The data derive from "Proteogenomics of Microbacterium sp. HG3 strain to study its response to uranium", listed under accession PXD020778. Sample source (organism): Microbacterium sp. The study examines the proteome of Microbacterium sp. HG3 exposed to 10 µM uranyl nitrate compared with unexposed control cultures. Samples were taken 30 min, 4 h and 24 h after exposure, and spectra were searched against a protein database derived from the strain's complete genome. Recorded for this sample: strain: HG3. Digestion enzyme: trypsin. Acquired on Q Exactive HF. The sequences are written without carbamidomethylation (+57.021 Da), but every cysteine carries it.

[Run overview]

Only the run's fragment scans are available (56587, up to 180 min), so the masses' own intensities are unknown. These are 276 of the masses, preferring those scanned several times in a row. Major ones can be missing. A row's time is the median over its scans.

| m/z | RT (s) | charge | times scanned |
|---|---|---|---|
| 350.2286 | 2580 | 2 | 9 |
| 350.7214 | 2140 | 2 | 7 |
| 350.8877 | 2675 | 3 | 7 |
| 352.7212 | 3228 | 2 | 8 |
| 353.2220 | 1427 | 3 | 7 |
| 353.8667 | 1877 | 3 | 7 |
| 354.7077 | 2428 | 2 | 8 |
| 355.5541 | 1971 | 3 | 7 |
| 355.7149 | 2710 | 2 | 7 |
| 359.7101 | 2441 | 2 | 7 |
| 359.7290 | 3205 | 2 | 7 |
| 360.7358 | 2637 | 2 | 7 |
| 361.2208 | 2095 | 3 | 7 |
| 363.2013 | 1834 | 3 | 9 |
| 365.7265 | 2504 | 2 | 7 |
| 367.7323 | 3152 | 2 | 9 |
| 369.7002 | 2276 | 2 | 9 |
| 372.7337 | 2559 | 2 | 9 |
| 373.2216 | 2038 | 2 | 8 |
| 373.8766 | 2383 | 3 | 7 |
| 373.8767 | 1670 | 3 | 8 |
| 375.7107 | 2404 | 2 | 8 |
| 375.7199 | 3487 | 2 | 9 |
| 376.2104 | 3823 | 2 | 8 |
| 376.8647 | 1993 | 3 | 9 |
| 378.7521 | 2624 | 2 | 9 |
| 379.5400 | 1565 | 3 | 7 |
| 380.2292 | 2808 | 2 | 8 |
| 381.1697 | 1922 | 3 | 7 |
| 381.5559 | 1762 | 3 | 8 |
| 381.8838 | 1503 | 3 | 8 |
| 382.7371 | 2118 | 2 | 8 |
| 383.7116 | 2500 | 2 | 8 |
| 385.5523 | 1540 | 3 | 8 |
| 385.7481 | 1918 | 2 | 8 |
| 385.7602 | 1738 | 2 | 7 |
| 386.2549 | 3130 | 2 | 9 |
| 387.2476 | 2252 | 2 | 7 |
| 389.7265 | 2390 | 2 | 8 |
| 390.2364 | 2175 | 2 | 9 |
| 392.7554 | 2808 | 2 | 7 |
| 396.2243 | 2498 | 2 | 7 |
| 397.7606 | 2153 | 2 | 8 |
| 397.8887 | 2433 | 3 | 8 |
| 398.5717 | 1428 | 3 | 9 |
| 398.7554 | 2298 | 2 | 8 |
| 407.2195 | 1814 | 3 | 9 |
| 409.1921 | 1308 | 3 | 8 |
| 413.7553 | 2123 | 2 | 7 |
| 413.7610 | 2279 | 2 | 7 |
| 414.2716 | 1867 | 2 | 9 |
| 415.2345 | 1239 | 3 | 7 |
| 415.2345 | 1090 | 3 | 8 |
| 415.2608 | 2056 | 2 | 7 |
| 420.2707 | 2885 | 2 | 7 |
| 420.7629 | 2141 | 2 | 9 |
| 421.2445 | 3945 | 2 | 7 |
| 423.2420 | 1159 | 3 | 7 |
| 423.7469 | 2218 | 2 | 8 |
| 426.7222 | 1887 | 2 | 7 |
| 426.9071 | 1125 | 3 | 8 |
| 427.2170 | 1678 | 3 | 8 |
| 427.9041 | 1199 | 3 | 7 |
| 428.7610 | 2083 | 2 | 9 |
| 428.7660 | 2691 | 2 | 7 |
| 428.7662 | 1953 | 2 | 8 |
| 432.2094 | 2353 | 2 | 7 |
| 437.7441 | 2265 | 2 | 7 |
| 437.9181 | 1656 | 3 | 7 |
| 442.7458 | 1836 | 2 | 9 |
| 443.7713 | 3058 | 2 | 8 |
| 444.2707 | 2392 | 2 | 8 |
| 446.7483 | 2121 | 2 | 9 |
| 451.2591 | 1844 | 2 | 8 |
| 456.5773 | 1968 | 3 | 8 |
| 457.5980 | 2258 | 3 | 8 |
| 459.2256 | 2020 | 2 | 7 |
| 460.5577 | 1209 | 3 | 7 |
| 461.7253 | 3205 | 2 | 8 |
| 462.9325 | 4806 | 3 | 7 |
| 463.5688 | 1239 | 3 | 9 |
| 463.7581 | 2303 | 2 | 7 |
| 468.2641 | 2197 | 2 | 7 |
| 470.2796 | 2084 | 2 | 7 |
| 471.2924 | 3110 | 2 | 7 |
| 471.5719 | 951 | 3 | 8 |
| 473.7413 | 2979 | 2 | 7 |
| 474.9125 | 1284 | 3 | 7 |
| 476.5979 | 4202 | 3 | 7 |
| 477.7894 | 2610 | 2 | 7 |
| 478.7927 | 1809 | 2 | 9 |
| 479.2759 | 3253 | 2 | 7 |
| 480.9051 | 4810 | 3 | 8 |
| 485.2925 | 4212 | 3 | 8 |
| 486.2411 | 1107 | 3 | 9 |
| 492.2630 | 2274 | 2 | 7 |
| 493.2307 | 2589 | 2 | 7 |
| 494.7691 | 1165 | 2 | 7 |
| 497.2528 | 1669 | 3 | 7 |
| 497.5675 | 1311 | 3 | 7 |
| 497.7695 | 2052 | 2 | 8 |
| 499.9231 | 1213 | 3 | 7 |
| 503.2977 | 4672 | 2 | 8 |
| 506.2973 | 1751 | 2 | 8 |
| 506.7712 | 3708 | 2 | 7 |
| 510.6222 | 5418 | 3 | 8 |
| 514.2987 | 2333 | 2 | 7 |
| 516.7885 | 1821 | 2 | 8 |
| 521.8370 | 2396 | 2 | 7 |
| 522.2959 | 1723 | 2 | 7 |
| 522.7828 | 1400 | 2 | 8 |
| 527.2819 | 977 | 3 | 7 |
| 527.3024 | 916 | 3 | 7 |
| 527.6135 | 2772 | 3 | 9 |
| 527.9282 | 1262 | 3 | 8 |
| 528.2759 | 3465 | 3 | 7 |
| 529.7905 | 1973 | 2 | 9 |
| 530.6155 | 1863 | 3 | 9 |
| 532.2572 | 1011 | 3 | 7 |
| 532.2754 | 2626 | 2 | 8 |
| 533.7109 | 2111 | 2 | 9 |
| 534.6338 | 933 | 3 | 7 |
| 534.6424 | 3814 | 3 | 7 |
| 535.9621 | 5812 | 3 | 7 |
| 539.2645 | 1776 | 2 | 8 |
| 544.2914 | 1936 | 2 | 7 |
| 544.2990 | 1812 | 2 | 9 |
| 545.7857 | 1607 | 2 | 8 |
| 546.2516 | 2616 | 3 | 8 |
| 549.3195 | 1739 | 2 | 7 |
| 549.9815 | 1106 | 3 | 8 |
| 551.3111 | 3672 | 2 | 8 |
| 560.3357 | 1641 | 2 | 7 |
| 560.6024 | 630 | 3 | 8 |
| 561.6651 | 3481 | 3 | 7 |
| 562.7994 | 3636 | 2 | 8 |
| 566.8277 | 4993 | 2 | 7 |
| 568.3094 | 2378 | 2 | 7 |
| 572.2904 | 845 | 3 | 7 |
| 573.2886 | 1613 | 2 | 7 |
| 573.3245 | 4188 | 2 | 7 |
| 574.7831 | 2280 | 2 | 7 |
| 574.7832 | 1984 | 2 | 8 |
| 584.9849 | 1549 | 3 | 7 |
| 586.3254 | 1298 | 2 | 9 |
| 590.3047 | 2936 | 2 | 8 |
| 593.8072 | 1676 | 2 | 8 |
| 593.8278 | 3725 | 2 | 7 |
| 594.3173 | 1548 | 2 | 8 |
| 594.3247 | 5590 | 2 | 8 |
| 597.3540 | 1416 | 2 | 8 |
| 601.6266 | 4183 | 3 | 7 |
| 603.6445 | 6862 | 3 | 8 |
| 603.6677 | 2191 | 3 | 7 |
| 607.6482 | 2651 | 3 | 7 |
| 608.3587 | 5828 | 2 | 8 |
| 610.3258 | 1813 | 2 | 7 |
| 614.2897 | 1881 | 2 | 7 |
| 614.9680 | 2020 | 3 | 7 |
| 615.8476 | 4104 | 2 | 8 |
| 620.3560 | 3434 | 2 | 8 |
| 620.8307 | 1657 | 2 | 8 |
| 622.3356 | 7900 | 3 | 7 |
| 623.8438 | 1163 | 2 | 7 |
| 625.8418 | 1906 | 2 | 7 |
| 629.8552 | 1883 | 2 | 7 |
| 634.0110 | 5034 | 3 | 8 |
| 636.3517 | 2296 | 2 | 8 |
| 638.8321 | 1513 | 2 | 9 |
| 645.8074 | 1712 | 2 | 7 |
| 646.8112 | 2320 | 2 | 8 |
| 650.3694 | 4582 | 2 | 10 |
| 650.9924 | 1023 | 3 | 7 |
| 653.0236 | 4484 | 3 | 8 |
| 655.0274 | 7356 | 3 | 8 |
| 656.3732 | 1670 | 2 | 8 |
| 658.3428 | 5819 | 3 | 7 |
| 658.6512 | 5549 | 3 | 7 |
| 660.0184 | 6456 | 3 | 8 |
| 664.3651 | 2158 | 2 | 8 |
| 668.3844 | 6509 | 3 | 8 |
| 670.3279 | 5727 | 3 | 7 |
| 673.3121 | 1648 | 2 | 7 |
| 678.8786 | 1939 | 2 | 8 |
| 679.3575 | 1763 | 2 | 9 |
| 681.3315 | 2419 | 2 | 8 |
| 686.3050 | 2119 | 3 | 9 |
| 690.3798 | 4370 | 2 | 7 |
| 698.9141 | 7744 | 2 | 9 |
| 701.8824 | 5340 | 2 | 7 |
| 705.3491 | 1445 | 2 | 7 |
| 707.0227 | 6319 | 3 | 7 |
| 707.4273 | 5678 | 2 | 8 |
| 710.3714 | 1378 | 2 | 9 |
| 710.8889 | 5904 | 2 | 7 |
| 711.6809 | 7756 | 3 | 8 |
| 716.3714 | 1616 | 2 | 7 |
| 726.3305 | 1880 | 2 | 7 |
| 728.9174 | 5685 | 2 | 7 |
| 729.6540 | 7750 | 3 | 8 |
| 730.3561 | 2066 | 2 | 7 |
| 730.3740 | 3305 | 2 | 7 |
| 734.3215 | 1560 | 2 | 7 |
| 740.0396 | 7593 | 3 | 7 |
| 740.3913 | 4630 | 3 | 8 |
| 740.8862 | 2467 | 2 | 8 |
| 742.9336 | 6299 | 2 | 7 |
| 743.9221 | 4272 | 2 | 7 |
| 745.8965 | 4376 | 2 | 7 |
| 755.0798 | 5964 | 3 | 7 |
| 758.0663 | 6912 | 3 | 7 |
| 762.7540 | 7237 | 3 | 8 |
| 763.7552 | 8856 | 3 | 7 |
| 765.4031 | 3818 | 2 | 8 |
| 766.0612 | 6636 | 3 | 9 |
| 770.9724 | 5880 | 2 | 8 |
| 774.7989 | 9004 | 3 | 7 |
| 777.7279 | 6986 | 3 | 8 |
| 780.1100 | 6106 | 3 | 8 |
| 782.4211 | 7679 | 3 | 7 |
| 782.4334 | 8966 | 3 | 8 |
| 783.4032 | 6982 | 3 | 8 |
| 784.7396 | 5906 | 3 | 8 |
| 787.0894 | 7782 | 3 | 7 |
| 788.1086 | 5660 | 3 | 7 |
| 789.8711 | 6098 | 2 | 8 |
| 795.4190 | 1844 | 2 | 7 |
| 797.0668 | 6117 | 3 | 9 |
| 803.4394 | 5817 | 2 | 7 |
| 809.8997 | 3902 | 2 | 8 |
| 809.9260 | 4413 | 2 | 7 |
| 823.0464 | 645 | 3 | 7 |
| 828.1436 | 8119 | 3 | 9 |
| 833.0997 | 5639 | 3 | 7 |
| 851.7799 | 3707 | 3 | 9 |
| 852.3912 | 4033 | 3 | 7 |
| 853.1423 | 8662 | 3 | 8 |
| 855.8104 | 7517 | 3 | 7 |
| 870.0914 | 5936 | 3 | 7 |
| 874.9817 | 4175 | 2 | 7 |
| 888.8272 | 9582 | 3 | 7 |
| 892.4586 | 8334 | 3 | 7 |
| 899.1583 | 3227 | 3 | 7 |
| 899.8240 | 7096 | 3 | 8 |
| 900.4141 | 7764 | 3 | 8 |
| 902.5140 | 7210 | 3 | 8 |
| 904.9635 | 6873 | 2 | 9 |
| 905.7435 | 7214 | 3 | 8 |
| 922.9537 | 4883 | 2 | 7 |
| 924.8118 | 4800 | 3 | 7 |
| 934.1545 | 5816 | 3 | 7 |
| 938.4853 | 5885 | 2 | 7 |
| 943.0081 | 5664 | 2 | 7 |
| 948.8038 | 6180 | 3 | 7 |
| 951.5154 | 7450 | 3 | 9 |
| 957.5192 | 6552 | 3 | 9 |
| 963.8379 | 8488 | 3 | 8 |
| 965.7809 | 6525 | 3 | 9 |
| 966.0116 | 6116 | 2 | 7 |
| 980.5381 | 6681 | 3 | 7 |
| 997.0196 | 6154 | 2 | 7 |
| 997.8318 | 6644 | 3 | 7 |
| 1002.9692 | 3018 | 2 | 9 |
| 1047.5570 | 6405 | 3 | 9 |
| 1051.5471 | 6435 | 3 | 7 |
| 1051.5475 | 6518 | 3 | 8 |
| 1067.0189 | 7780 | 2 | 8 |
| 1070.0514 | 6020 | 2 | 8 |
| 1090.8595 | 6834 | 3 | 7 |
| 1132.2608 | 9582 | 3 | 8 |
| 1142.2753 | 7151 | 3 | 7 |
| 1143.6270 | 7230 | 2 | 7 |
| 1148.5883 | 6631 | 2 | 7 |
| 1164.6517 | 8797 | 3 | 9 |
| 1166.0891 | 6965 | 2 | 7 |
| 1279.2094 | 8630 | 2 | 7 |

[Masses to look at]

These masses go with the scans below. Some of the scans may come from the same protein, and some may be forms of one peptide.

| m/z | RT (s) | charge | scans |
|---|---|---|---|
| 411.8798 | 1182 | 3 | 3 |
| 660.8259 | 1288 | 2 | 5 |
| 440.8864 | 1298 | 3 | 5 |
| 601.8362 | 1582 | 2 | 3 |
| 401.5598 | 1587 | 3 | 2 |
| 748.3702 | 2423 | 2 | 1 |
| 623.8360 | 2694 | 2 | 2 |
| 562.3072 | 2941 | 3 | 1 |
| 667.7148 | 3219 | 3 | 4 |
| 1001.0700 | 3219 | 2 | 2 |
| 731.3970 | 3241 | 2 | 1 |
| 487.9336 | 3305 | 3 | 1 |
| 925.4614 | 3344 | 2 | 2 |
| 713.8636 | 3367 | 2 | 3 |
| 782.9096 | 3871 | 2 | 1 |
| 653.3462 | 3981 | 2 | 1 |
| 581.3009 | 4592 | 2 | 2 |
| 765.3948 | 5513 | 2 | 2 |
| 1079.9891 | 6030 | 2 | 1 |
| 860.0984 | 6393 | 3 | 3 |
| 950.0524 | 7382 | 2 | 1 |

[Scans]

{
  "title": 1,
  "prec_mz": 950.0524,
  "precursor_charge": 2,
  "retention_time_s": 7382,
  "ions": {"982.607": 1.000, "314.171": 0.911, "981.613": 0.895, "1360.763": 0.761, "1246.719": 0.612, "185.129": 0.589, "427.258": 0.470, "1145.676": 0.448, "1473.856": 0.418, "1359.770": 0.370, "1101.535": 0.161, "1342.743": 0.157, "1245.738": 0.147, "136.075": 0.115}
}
Peak annotations: imm Y = 136.075 | b2 = 185.129 | b3 = 314.171 | b4 = 427.258 | y9 = 981.613 | y11 = 1245.738 | y12-NH3 = 1342.743 | y12 = 1359.770
Rank 1: LAELLNTYPVALLELAR
Confidence: highly likely, 90%
Not ruled out: none in contention

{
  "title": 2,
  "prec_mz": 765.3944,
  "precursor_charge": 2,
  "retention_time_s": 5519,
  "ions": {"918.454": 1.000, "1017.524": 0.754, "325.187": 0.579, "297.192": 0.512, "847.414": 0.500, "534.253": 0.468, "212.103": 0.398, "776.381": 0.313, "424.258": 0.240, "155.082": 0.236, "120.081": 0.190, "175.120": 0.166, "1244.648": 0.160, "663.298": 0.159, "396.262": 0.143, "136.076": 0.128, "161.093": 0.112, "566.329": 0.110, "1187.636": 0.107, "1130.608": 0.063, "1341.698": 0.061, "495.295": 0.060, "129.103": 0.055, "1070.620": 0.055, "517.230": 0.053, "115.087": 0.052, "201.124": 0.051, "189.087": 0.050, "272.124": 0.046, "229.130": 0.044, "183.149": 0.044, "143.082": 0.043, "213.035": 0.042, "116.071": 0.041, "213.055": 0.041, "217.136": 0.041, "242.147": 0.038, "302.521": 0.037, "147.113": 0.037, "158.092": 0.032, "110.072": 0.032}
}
Peak annotations: internal-AA-CO = 115.087 | internal-AA = 143.082 | internal-PG = 155.082 | y1-NH3 = 158.092 | a2 = 161.093 | y1 = 175.120 | b2 = 189.087 | internal-PGG = 212.103 | internal-PGGL = 325.187 | internal-PGGLV = 424.258 | internal-PGGLVA = 495.295 | y4-NH3 = 517.230 | y4 = 534.253 | y5 = 663.298 | y6 = 776.381 | y7 = 847.414 | y8 = 918.454 | y9 = 1017.524 | y10 = 1130.608 | y11 = 1187.636 | y12 = 1244.648 | y13 = 1341.698
Rank 1: TSPGGLVAALEPMMR
Confidence: almost certain, 99%
Not ruled out: none in contention
From: Trehalose-6-phosphate synthase (PWF71_09415, A0AAJ5SJM2, Microbacterium maritypicum)

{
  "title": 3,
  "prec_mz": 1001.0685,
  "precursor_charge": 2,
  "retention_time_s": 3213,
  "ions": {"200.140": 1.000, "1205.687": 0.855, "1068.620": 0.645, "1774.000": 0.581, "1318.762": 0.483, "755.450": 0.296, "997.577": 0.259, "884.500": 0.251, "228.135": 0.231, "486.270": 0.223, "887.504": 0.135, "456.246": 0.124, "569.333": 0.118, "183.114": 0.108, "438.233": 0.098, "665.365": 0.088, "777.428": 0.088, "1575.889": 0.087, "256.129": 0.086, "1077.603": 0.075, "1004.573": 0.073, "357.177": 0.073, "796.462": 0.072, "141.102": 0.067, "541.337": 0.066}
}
Peak annotations: a2 = 200.140 | b2 = 228.135 | internal-PTG = 256.129 | internal-PTGT = 357.177 | internal-PTGTV = 456.246 | y6 = 486.270 | internal-PTGTVI = 569.333 | b7-H2O = 665.365 | y8 = 755.450 | b8 = 796.462 | y9 = 884.500 | y18++ = 887.504 | y10 = 997.577 | y11 = 1068.620 | y12 = 1205.687 | y13 = 1318.762 | y16 = 1575.889 | y18 = 1774.000
Rank 1: NIPTGTVIHAIELRPGGGAK
Confidence: highly likely, 90%
Not ruled out: none in contention
From: 50S ribosomal protein L2 (rplB, A0ACD4B3S3, Microbacterium maritypicum)

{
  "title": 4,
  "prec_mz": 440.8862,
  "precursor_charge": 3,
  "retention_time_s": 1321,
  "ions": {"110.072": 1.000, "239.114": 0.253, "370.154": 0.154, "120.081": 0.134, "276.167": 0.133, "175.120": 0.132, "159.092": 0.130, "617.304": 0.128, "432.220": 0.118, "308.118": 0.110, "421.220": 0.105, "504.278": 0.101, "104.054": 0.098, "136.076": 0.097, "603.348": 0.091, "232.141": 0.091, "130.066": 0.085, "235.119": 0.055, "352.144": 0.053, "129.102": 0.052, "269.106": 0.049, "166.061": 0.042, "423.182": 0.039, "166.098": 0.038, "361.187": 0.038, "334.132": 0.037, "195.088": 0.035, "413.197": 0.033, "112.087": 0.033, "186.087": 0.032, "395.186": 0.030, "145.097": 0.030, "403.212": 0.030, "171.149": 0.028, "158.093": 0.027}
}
Peak annotations: imm H = 110.072 | imm R-NH3 = 112.087 | y1-NH3 = 158.093 | imm W = 159.092 | y1 = 175.120 | internal-GQ = 186.087 | y2 = 232.141 | b2 = 235.119 | y3 = 361.187 | b4-H2O = 403.212 | b4 = 421.220 | y4 = 432.220 | y6 = 617.304
Rank 1: HPVSPWGQAEGR
Confidence: almost certain, 99%
Not ruled out: none in contention
From: 50S ribosomal protein L2 (rplB, A0ACD4B3S3, Microbacterium maritypicum)

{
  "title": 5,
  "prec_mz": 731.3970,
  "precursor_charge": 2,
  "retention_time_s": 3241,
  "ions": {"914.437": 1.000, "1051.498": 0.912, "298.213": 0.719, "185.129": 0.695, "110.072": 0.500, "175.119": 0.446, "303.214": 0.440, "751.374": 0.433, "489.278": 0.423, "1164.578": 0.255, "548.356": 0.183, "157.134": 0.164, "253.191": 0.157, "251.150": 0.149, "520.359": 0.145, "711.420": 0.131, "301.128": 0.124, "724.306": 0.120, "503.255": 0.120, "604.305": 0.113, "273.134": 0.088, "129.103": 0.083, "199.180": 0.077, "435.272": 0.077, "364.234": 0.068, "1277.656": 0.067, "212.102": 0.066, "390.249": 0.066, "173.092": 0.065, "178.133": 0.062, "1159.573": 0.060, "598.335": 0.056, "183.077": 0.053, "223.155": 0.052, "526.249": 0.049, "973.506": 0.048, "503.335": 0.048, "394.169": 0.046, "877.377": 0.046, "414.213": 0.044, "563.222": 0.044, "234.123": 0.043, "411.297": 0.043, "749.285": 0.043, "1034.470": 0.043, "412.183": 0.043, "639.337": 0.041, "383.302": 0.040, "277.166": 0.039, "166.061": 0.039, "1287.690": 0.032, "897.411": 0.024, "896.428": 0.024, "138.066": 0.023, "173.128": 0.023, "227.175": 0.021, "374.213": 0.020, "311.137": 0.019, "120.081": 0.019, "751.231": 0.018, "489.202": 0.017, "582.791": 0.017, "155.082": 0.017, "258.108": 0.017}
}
Peak annotations: imm H = 110.072 | imm F = 120.081 | a2 = 157.134 | y1 = 175.119 | b2 = 185.129 | internal-LL-CO = 199.180 | internal-LH-CO = 223.155 | internal-LL = 227.175 | internal-LH = 251.150 | internal-HY-CO = 273.134 | b3 = 298.213 | internal-HY = 301.128 | y2 = 303.214 | internal-YF = 311.137 | internal-LLH = 364.234 | a4 = 383.302 | b4 = 411.297 | internal-LHY = 414.213 | internal-ALLH = 435.272 | y4 = 489.278 | a5 = 520.359 | y8++ = 526.249 | b5 = 548.356 | internal-HYFD = 563.222 | y9++ = 582.791 | y5 = 604.305 | y10++ = 639.337 | b6 = 711.420 | y6 = 751.374 | y7-H2O = 896.428 | y7-NH3 = 897.411 | y7 = 914.437 | b8 = 973.506 | y8-NH3 = 1034.470 | y8 = 1051.498 | b10 = 1159.573 | y9 = 1164.578 | y10 = 1277.656
Rank 1: IALLHYFDGEKR
Confidence: almost certain, 99%
Not ruled out: none in contention
From: 50S ribosomal protein L2 (rplB, A0ACD4B3S3, Microbacterium maritypicum)

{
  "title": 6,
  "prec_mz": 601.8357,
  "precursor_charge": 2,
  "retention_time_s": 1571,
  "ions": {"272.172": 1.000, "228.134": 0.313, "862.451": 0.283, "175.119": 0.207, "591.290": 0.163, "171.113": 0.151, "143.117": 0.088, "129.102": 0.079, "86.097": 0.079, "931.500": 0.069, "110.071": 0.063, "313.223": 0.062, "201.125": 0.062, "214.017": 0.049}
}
Peak annotations: imm L/I = 86.097 | imm H = 110.071 | a2 = 143.117 | b2 = 171.113 | y1 = 175.119 | b3 = 228.134 | y2 = 272.172 | internal-PLQHD = 591.290 | y7 = 862.451 | b9 = 931.500
Rank 1: VAGLPLQHDPR
Confidence: almost certain, 99%
Not ruled out: none in contention
From: Histidine phosphatase family protein (MLI01_20630, A0A4Y4B5Z6, Microbacterium maritypicum)

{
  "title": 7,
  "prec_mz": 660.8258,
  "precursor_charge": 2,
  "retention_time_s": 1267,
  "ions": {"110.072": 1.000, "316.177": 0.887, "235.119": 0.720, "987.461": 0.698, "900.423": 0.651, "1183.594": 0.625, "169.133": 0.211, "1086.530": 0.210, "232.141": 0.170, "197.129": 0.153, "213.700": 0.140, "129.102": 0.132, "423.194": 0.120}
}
Peak annotations: imm H = 110.072 | internal-PV-CO = 169.133 | internal-PV = 197.129 | y2 = 232.141 | b2 = 235.119 | b3-H2O = 316.177 | y8 = 900.423 | y9 = 987.461 | y10 = 1086.530 | y11 = 1183.594
Rank 1: HPVSPWGQAEGR
Confidence: highly likely, 90%
Not ruled out: none in contention
From: 50S ribosomal protein L2 (rplB, A0ACD4B3S3, Microbacterium maritypicum)

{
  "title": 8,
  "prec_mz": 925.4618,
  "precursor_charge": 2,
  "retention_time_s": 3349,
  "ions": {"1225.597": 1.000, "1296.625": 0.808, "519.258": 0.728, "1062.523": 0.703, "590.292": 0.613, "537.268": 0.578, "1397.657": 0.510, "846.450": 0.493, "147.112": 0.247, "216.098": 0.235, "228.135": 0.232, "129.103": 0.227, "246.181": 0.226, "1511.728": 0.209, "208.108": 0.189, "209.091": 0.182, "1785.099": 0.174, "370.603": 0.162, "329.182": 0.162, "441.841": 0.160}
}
Peak annotations: y1-H2O = 129.103 | y1 = 147.112 | b2-H2O = 208.108 | b2-NH3 = 209.091 | internal-NT = 216.098 | internal-LN = 228.135 | y2 = 246.181 | internal-LNT = 329.182 | b5-NH3 = 537.268 | y8 = 846.450 | y10 = 1062.523 | y11 = 1225.597 | y12 = 1296.625 | y13 = 1397.657 | y14 = 1511.728
Rank 1: QPLNTAYTDGGLNCVVK
Confidence: almost certain, 99%
Not ruled out: none in contention
From: Transcriptional regulator (MLI01_27080, A0A4Y4BD37, Microbacterium maritypicum)

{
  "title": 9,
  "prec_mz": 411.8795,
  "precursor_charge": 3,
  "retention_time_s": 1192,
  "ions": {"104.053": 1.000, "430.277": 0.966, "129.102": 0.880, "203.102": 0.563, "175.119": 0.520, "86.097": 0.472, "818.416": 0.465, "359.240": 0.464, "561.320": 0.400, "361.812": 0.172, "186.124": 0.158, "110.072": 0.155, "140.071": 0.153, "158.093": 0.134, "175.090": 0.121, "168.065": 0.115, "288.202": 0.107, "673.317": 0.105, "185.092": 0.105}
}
Peak annotations: imm L/I = 86.097 | imm M = 104.053 | y1-NH3 = 158.093 | y1 = 175.119 | internal-GK = 186.124 | a2 = 203.102 | y2 = 288.202 | y3 = 359.240 | y4 = 430.277 | y5 = 561.320 | b7 = 673.317 | y8 = 818.416
Rank 1: TEGKDAAMAALR
Confidence: almost certain, 99%
Not ruled out: none in contention
From: Trehalose 6-phosphate phosphatase (otsB, A0AAD3X4K7, Microbacterium maritypicum)

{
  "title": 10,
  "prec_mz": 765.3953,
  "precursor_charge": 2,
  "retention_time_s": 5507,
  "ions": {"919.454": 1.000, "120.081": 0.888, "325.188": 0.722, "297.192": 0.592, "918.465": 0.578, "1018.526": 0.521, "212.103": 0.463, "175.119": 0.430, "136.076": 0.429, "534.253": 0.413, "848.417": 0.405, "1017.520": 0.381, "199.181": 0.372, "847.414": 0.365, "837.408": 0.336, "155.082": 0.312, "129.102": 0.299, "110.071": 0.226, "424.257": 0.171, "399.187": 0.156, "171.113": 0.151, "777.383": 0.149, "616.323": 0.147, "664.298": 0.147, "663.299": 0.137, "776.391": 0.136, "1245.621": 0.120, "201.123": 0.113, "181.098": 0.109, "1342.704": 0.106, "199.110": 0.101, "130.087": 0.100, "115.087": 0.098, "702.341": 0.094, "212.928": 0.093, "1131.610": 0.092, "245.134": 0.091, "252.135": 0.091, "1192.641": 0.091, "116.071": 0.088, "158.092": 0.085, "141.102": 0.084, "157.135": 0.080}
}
The same precursor as scan 2 and at about the same time. Shared peaks include that scan's y1, y4, y5, y6, y7, y8 and y9.
Peak annotations: y1-NH3 = 158.092 | y1 = 175.119 | internal-PGG = 212.103 | internal-PGGL = 325.188 | internal-PGGLV = 424.257 | y4 = 534.253 | y5 = 663.299 | y6 = 776.391 | y7 = 847.414 | y8 = 918.465 | y9 = 1017.520
Rank 1: TSPGGLVAALEPMMR
Confidence: almost certain, 99%
Not ruled out: none in contention
From: Trehalose-6-phosphate synthase (PWF71_09415, A0AAJ5SJM2, Microbacterium maritypicum)

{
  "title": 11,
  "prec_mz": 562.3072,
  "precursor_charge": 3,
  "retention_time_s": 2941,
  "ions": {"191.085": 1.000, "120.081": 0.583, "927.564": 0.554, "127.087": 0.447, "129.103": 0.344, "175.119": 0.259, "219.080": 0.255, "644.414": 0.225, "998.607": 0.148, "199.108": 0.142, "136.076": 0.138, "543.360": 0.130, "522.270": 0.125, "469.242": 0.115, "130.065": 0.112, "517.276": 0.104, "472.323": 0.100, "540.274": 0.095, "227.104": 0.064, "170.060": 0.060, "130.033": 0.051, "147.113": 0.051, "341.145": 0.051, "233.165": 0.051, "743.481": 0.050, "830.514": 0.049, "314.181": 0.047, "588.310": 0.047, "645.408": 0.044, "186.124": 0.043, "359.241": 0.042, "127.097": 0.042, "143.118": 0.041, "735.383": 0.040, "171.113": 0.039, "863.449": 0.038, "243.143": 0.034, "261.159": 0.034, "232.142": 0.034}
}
Peak annotations: y1 = 175.119 | internal-GK = 186.124 | a2 = 191.085 | internal-PE-CO = 199.108 | b2 = 219.080 | internal-PE = 227.104 | internal-GGK = 243.143 | internal-GGKA = 314.181 | internal-PEGG = 341.145 | y3 = 359.241 | internal-PEGGK = 469.242 | y4 = 472.323 | y5 = 543.360 | y6 = 644.414 | y7 = 743.481 | y8 = 830.514 | y9 = 927.564 | y10 = 998.607
Rank 1: M(ox)APEGGKAPSVTALLAR
Confidence: almost certain, 99%
Not ruled out: none in contention

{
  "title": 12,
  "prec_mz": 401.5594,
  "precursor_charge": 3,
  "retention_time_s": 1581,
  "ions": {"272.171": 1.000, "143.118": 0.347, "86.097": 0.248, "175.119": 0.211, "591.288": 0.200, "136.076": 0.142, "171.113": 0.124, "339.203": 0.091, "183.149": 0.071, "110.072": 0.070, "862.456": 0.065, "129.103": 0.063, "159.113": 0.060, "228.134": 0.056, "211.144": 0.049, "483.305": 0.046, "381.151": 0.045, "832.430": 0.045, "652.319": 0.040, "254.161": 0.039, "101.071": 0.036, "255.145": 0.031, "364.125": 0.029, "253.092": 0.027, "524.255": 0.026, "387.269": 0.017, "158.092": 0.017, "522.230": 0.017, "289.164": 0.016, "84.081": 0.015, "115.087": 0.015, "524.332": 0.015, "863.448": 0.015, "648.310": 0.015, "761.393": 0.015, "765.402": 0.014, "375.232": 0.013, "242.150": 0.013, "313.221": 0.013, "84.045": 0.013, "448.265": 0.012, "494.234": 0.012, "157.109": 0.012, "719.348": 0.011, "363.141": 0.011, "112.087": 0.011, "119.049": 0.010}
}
The same neutral mass as scan 6, at another charge and at about the same time. Shared peaks include that scan's b2, b3, y1, y2 and y7.
Peak annotations: imm Q-NH3 = 84.045 | imm L/I = 86.097 | imm Q = 101.071 | imm H = 110.072 | imm R-NH3 = 112.087 | a2 = 143.118 | y1-H2O = 157.109 | y1-NH3 = 158.092 | b2 = 171.113 | y1 = 175.119 | internal-LP-CO = 183.149 | internal-LP = 211.144 | b3 = 228.134 | internal-LQ = 242.150 | internal-HD = 253.092 | y2-H2O = 254.161 | y2-NH3 = 255.145 | y2 = 272.171 | internal-PLQ = 339.203 | internal-QHD = 381.151 | internal-LQHD = 494.234 | y4 = 524.255 | internal-PLQHD = 591.288 | y5 = 652.319 | y6 = 765.402 | y7 = 862.456
Rank 1: VAGLPLQHDPR
Confidence: almost certain, 99%
Not ruled out: none in contention
From: Histidine phosphatase family protein (MLI01_20630, A0A4Y4B5Z6, Microbacterium maritypicum)

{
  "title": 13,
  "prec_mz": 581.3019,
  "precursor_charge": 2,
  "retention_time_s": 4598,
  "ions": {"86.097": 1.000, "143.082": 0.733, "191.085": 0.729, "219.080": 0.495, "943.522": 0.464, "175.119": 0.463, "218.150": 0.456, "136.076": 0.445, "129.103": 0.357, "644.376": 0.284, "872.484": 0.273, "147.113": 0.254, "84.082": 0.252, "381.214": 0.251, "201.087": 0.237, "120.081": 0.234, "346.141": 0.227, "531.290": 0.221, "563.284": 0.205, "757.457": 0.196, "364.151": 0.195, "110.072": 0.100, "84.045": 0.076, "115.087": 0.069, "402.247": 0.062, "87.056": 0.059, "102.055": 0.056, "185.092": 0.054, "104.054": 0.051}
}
Peak annotations: imm E-H2O = 84.045 | imm L/I = 86.097 | imm E = 102.055 | imm M = 104.054 | y1 = 175.119 | a2 = 191.085 | b2 = 219.080 | y3 = 402.247 | y4 = 531.290 | y5 = 644.376 | y6 = 757.457 | y7 = 872.484 | y8 = 943.522
Rank 1: SMADLLEQVR
Confidence: almost certain, 99%
Not ruled out: none in contention
From: TetR/AcrR family transcriptional regulator (PWF71_15330, A0AAJ5VAG2, Microbacterium maritypicum)

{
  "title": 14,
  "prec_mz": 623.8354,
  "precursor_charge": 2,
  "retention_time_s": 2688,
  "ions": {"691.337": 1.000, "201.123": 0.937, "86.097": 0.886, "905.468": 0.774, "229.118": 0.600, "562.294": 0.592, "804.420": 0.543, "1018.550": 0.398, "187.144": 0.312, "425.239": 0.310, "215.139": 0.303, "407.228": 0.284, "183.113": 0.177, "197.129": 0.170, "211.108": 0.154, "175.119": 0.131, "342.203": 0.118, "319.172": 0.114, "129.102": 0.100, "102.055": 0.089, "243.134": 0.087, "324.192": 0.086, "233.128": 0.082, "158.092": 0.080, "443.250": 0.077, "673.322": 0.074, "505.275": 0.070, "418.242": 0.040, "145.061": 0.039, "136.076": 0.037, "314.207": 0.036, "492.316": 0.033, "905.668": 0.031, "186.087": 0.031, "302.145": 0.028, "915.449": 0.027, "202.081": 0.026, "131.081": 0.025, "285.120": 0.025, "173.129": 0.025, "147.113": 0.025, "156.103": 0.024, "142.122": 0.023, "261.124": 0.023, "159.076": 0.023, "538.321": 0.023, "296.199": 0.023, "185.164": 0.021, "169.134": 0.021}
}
Peak annotations: imm L/I = 86.097 | a1 = 102.055 | internal-GS = 145.061 | y1-NH3 = 158.092 | y1 = 175.119 | internal-LT-CO = 187.144 | internal-LT-H2O = 197.129 | a2 = 201.123 | b2-H2O = 211.108 | internal-LT = 215.139 | b2 = 229.118 | internal-IE = 243.134 | y3-NH3 = 302.145 | a3 = 314.207 | y3 = 319.172 | b3-H2O = 324.192 | b3 = 342.203 | y4 = 418.242 | b4-H2O = 425.239 | b4 = 443.250 | y5 = 505.275 | b5-H2O = 538.321 | y6 = 562.294 | y7-H2O = 673.322 | y7 = 691.337 | y8 = 804.420 | y9 = 905.468 | y10 = 1018.550
Rank 1: EVLTIEGSVGSR
Confidence: almost certain, 99%
Not ruled out: none in contention

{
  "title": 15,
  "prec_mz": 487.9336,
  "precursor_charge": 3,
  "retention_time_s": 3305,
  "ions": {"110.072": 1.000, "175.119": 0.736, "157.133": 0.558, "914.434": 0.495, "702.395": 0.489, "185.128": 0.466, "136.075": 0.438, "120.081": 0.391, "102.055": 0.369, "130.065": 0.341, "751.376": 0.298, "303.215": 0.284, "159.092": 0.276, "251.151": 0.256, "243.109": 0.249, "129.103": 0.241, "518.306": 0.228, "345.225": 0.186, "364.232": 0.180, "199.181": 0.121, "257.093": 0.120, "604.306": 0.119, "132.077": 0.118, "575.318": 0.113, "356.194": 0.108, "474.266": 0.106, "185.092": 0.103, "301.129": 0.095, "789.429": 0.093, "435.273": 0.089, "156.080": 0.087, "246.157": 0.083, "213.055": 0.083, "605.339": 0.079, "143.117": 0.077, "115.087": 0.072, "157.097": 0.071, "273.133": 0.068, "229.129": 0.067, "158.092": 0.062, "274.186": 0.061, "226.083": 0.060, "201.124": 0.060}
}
Same neutral mass as scan 5, in a different charge state. Recurring here: that scan's b2, y1, y2, y5, y6 and y7.
Peak annotations: imm E = 102.055 | imm H = 110.072 | imm F = 120.081 | imm Y = 136.075 | a2 = 157.133 | y1-NH3 = 158.092 | y1 = 175.119 | b2 = 185.128 | internal-LH = 251.151 | internal-HY-CO = 273.133 | internal-HY = 301.129 | y2 = 303.215 | internal-LLH = 364.232 | internal-ALLH = 435.273 | y5 = 604.306 | y6 = 751.376 | y7 = 914.434
Rank 1: IALLHYFDGEKR
Confidence: almost certain, 99%
Not ruled out: none in contention
From: 50S ribosomal protein L2 (rplB, A0ACD4B3S3, Microbacterium maritypicum)
Likely co-fragmented peptide: NQLISEAETEVAR (3+, m/z 487.25): b2 = 243.109 | y2 = 246.157 | y3 = 345.225 | b3 = 356.194 | y4 = 474.266 | y5 = 575.318

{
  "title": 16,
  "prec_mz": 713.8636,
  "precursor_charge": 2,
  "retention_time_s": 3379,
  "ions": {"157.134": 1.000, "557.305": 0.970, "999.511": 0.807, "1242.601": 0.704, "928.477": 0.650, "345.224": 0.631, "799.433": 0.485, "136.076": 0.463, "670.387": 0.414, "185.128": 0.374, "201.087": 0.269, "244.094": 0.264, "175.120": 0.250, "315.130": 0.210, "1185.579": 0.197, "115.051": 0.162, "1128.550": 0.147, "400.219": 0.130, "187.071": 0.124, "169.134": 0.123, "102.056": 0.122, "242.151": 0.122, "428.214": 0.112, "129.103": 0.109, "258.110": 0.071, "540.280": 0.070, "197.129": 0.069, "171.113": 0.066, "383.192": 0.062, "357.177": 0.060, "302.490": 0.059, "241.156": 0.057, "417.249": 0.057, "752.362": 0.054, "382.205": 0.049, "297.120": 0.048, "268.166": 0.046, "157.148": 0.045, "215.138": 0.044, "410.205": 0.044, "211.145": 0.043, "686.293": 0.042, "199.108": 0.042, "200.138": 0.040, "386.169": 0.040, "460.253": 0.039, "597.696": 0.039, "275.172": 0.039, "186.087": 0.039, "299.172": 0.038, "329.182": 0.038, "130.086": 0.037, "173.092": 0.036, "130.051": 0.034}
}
Peak annotations: imm E = 102.056 | internal-GG = 115.051 | a2 = 157.134 | internal-LG = 171.113 | internal-EA-CO = 173.092 | y1 = 175.120 | b2 = 185.128 | internal-GE = 187.071 | internal-EA = 201.087 | internal-LP = 211.145 | b3 = 242.151 | internal-GGE = 244.094 | internal-GEA = 258.110 | b4 = 299.172 | internal-GGEA = 315.130 | y3 = 345.224 | internal-LGGE = 357.177 | internal-LPDG = 383.192 | y7++ = 400.219 | b5-H2O = 410.205 | b5 = 428.214 | y4 = 460.253 | y5-NH3 = 540.280 | y5 = 557.305 | y6 = 670.387 | y7 = 799.433 | y8 = 928.477 | y9 = 999.511 | y10 = 1128.550 | y11 = 1185.579 | y12 = 1242.601
Rank 1: ALGGEAEELPDGLR
Confidence: more likely than not, 75%
Not ruled out: AIGGEAEELPDGLR (less likely, 25%)
The sequence fits with Ile and with Leu.

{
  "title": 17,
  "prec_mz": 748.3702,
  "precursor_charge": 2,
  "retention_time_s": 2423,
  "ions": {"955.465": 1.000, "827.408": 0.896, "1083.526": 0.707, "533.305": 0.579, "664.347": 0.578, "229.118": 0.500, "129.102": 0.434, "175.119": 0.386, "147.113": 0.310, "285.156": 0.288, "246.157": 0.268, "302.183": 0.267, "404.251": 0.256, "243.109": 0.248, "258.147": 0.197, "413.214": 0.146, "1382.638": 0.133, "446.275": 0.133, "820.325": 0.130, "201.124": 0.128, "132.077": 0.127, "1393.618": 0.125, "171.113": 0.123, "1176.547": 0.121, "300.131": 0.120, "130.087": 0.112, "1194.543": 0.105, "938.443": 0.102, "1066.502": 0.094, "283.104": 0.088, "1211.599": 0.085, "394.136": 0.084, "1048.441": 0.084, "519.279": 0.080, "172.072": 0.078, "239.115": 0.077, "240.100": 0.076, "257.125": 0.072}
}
Peak annotations: b2 = 171.113 | internal-GN = 172.072 | y1 = 175.119 | internal-SL = 201.124 | internal-NQ = 243.109 | y2 = 246.157 | internal-QQ = 257.125 | b3 = 285.156 | internal-GNQ = 300.131 | b4 = 413.214 | y4 = 446.275 | y5 = 533.305 | y6 = 664.347 | y7 = 827.408 | y8-NH3 = 938.443 | y8 = 955.465 | y9-NH3 = 1066.502 | y9 = 1083.526
Rank 1: IGNQQQYMSSLAR
Confidence: almost certain, 99%
Not ruled out: none in contention
From: Transcriptional regulator (MLI01_27080, A0A4Y4BD37, Microbacterium maritypicum)

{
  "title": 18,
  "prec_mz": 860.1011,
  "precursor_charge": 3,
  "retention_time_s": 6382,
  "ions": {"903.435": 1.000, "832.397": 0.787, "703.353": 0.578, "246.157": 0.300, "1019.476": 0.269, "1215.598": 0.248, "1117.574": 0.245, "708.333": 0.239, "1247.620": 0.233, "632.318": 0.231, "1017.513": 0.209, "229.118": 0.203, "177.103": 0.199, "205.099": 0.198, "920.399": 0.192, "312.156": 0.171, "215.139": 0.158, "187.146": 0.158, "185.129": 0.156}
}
Peak annotations: internal-LA = 185.129 | internal-LT-CO = 187.146 | internal-LT = 215.139 | internal-VE = 229.118 | y2 = 246.157 | internal-PDV = 312.156 | y5 = 632.318 | y6 = 703.353 | b7 = 708.333 | y7 = 832.397 | y8 = 903.435 | b10 = 1019.476 | y10 = 1117.574 | b12-H2O = 1215.598
Rank 1: VVDAHDAPDVLTVETLAEAEAWAR
Confidence: highly likely, 90%
Not ruled out: none in contention

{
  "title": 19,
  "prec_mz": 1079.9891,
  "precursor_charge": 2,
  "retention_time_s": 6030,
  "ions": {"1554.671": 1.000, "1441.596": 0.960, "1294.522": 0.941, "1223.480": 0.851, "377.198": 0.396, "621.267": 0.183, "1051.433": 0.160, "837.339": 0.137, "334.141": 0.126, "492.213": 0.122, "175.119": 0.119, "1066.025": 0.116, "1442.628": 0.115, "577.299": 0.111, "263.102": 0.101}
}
Peak annotations: y1 = 175.119 | b2 = 263.102 | b3 = 334.141 | y3 = 377.198 | b5 = 492.213 | y5 = 621.267 | y7 = 837.339 | y9 = 1051.433 | y11 = 1223.480 | y12 = 1294.522 | y13 = 1441.596 | y14 = 1554.671
Rank 1: FDATGILFAGDDVTDEDAMR
Confidence: almost certain, 99%
Not ruled out: none in contention
From: Trehalose 6-phosphate phosphatase (otsB, A0AAD3X4K7, Microbacterium maritypicum)

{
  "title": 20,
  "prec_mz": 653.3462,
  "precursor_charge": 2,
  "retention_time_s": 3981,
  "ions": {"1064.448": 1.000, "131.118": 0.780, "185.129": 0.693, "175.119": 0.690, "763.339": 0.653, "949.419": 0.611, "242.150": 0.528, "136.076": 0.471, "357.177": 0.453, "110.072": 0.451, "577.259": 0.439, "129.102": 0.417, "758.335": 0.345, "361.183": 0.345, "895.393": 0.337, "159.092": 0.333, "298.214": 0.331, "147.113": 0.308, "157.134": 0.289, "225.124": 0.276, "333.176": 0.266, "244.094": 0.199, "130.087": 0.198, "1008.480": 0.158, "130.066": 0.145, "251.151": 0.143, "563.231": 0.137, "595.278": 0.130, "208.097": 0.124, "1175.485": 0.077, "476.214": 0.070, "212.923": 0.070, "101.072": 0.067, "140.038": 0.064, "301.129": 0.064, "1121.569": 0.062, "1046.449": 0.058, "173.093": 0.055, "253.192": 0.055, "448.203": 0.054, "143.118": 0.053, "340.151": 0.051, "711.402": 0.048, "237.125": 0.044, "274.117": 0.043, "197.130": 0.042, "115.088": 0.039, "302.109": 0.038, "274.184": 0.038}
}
Relative to scan 15, the neutral mass is about 156.10 Da lighter. The peaks in common include that scan's b2. Shifted by that mass: that scan's y2 to 147.113 (y1 here), y5 to 448.203 (y4 here), y6 to 595.278 (y5 here), y7 to 758.335 (y6 here).
Peak annotations: imm H = 110.072 | y1-H2O = 129.102 | y1-NH3 = 130.087 | imm Y = 136.076 | y1 = 147.113 | a2 = 157.134 | b2 = 185.129 | b3 = 298.214 | y3 = 333.176 | y4 = 448.203 | y5-H2O = 577.259 | y5 = 595.278 | y6 = 758.335 | y7 = 895.393 | y8 = 1008.480 | y9 = 1121.569
Rank 1: IALLHYFDGEK
Confidence: almost certain, 99%
Not ruled out: none in contention
From: 50S ribosomal protein L2 (rplB, A0ACD4B3S3, Microbacterium maritypicum)
Likely co-fragmented peptide: LQDWWTDADR (2+, m/z 653.30): y1 = 175.119 | b2 = 242.150 | b3 = 357.177 | y3 = 361.183 | y4 = 476.214 | y6 = 763.339 | y7 = 949.419 | y8 = 1064.448

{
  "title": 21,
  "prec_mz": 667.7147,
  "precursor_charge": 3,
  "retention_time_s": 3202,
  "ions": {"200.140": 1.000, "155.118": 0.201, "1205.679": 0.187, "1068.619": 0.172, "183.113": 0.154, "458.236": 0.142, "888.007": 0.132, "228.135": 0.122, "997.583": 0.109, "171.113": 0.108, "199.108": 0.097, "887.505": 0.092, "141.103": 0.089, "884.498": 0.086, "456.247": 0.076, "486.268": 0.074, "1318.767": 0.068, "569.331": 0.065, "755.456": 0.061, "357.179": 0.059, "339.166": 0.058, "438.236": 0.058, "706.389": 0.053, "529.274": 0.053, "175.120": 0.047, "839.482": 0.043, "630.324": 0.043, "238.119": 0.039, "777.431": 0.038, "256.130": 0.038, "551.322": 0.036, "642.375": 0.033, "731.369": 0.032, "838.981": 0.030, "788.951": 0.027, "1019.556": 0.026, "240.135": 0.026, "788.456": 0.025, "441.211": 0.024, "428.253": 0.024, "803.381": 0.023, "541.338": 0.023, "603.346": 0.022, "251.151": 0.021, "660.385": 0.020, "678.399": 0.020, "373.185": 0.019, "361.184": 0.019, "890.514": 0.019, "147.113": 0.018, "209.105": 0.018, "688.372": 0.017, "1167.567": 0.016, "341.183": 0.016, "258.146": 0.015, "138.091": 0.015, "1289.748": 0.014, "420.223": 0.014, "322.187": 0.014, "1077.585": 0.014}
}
The same neutral mass as scan 3, at another charge and at about the same time. Recurring here: scan 3's y6, y8, y9, y10, y11, y12, y13 and y18++.
Peak annotations: y3++ = 138.091 | y1 = 147.113 | internal-PT-CO = 171.113 | internal-PT = 199.108 | a2 = 200.140 | internal-HA = 209.105 | b2 = 228.135 | internal-PTG-H2O = 238.119 | internal-IH = 251.151 | internal-PTG = 256.130 | y3-NH3 = 258.146 | internal-IHA = 322.187 | internal-PTGT = 357.179 | internal-PTGTV = 456.247 | y6 = 486.268 | internal-PTGTVI = 569.331 | y12++ = 603.346 | y7 = 642.375 | y8 = 755.456 | y16++ = 788.456 | y16++ M+1 = 788.951 | y17++ = 838.981 | y17++ M+1 = 839.482 | y9 = 884.498 | y18++ = 887.505 | y18++ M+1 = 888.007 | y10 = 997.583 | y11 = 1068.619 | y12 = 1205.679 | y13 = 1318.767
Rank 1: NIPTGTVIHAIELRPGGGAK
Confidence: almost certain, 99%
Not ruled out: none in contention
From: 50S ribosomal protein L2 (rplB, A0ACD4B3S3, Microbacterium maritypicum)

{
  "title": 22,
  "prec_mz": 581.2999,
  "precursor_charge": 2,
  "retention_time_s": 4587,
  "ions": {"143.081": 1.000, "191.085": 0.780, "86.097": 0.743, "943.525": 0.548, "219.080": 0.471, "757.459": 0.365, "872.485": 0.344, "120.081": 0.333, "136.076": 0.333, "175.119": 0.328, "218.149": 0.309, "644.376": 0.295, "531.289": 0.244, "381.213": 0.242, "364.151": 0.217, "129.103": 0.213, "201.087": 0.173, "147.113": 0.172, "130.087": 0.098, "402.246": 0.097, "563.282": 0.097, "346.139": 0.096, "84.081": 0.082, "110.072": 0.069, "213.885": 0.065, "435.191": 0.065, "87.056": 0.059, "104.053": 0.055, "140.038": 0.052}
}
Same precursor as scan 13 and at about the same time. The peaks in common include that scan's b2, y1, y3, y4, y5, y6, y7 and y8.
Peak annotations: imm L/I = 86.097 | imm M = 104.053 | y1 = 175.119 | a2 = 191.085 | b2 = 219.080 | y3 = 402.246 | y4 = 531.289 | y5 = 644.376 | y6 = 757.459 | y7 = 872.485 | y8 = 943.525
Rank 1: SMADLLEQVR
Confidence: almost certain, 99%
Not ruled out: none in contention
From: TetR/AcrR family transcriptional regulator (PWF71_15330, A0AAJ5VAG2, Microbacterium maritypicum)

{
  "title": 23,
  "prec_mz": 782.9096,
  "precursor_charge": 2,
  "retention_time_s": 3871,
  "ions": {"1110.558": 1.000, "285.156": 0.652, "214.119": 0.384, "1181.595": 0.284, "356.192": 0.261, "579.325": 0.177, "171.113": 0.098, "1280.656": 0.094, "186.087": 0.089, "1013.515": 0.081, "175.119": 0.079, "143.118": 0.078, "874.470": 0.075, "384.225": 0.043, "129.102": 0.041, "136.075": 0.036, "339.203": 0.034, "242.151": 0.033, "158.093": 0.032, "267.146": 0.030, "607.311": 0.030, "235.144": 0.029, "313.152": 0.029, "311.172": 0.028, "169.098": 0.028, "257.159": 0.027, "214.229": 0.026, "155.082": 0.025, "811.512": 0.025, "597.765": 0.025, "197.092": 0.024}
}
Peak annotations: imm Y = 136.075 | internal-AV-CO = 143.118 | internal-PG = 155.082 | y1-NH3 = 158.093 | internal-AP = 169.098 | internal-AV = 171.113 | y1 = 175.119 | internal-NA = 186.087 | b2-NH3 = 197.092 | b2 = 214.119 | internal-AVA = 242.151 | a3 = 257.159 | b3-H2O = 267.146 | b3 = 285.156 | internal-AVAP = 339.203 | internal-NAVA = 356.192 | b4 = 384.225 | y5 = 579.325 | y9 = 1013.515 | y10 = 1110.558 | y11 = 1181.595 | y12 = 1280.656
Rank 1: VNAVAPGYVDTGVFR
Confidence: almost certain, 99%
Not ruled out: none in contention
From: SDR family oxidoreductase (NMQ05_00885, A0ACD4B747, Microbacterium maritypicum)

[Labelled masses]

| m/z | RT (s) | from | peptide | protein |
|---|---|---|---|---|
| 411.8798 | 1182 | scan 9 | TEGKDAAMAALR | otsB |
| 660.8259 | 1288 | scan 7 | HPVSPWGQAEGR | rplB |
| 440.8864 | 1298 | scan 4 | HPVSPWGQAEGR | rplB |
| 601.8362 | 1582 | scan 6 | VAGLPLQHDPR | Histidine phosphatase family protein (A0A4Y4B5Z6) |
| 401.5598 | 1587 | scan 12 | VAGLPLQHDPR | Histidine phosphatase family protein (A0A4Y4B5Z6) |
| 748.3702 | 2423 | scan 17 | IGNQQQYMSSLAR | Transcriptional regulator (A0A4Y4BD37) |
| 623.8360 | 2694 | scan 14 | EVLTIEGSVGSR | - |
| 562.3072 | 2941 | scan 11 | M(ox)APEGGKAPSVTALLAR | - |
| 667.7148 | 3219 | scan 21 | NIPTGTVIHAIELRPGGGAK | rplB |
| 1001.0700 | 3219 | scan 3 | NIPTGTVIHAIELRPGGGAK | rplB |
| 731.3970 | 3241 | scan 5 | IALLHYFDGEKR | rplB |
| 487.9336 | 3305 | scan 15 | IALLHYFDGEKR | rplB |
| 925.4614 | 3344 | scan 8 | QPLNTAYTDGGLNCVVK | Transcriptional regulator (A0A4Y4BD37) |
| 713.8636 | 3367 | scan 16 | ALGGEAEELPDGLR (I or L uncertain) | - |
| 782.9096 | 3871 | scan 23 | VNAVAPGYVDTGVFR | SDR family oxidoreductase (A0ACD4B747) |
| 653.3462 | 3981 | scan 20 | IALLHYFDGEK | rplB |
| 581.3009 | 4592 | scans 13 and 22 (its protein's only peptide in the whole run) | SMADLLEQVR | TetR/AcrR family transcriptional regulator (A0AAJ5VAG2) (rests on one peptide) |
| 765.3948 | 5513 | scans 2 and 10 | TSPGGLVAALEPMMR | Trehalose-6-phosphate synthase (A0AAJ5SJM2) |
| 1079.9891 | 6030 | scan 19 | FDATGILFAGDDVTDEDAMR | otsB |
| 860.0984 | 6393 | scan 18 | VVDAHDAPDVLTVETLAEAEAWAR | - |
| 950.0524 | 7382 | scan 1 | LAELLNTYPVALLELAR | - |

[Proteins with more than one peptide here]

- Scans 3, 4, 5, 7, 15, 20 and 21: 4 peptides of 50S ribosomal protein L2 (rplB, A0ACD4B3S3, Microbacterium maritypicum). These scans cover residues 92-103, 135-154 and 245-256 of its 279 residues.
- Scans 8 and 17: 2 peptides of Transcriptional regulator (MLI01_27080, A0A4Y4BD37, Microbacterium maritypicum). These scans cover residues 157-173 and 252-264 of its 417 residues.
- Scans 9 and 19: 2 peptides of Trehalose 6-phosphate phosphatase (otsB, A0AAD3X4K7, Microbacterium maritypicum). These scans cover residues 188-199 and 202-221 of its 265 residues.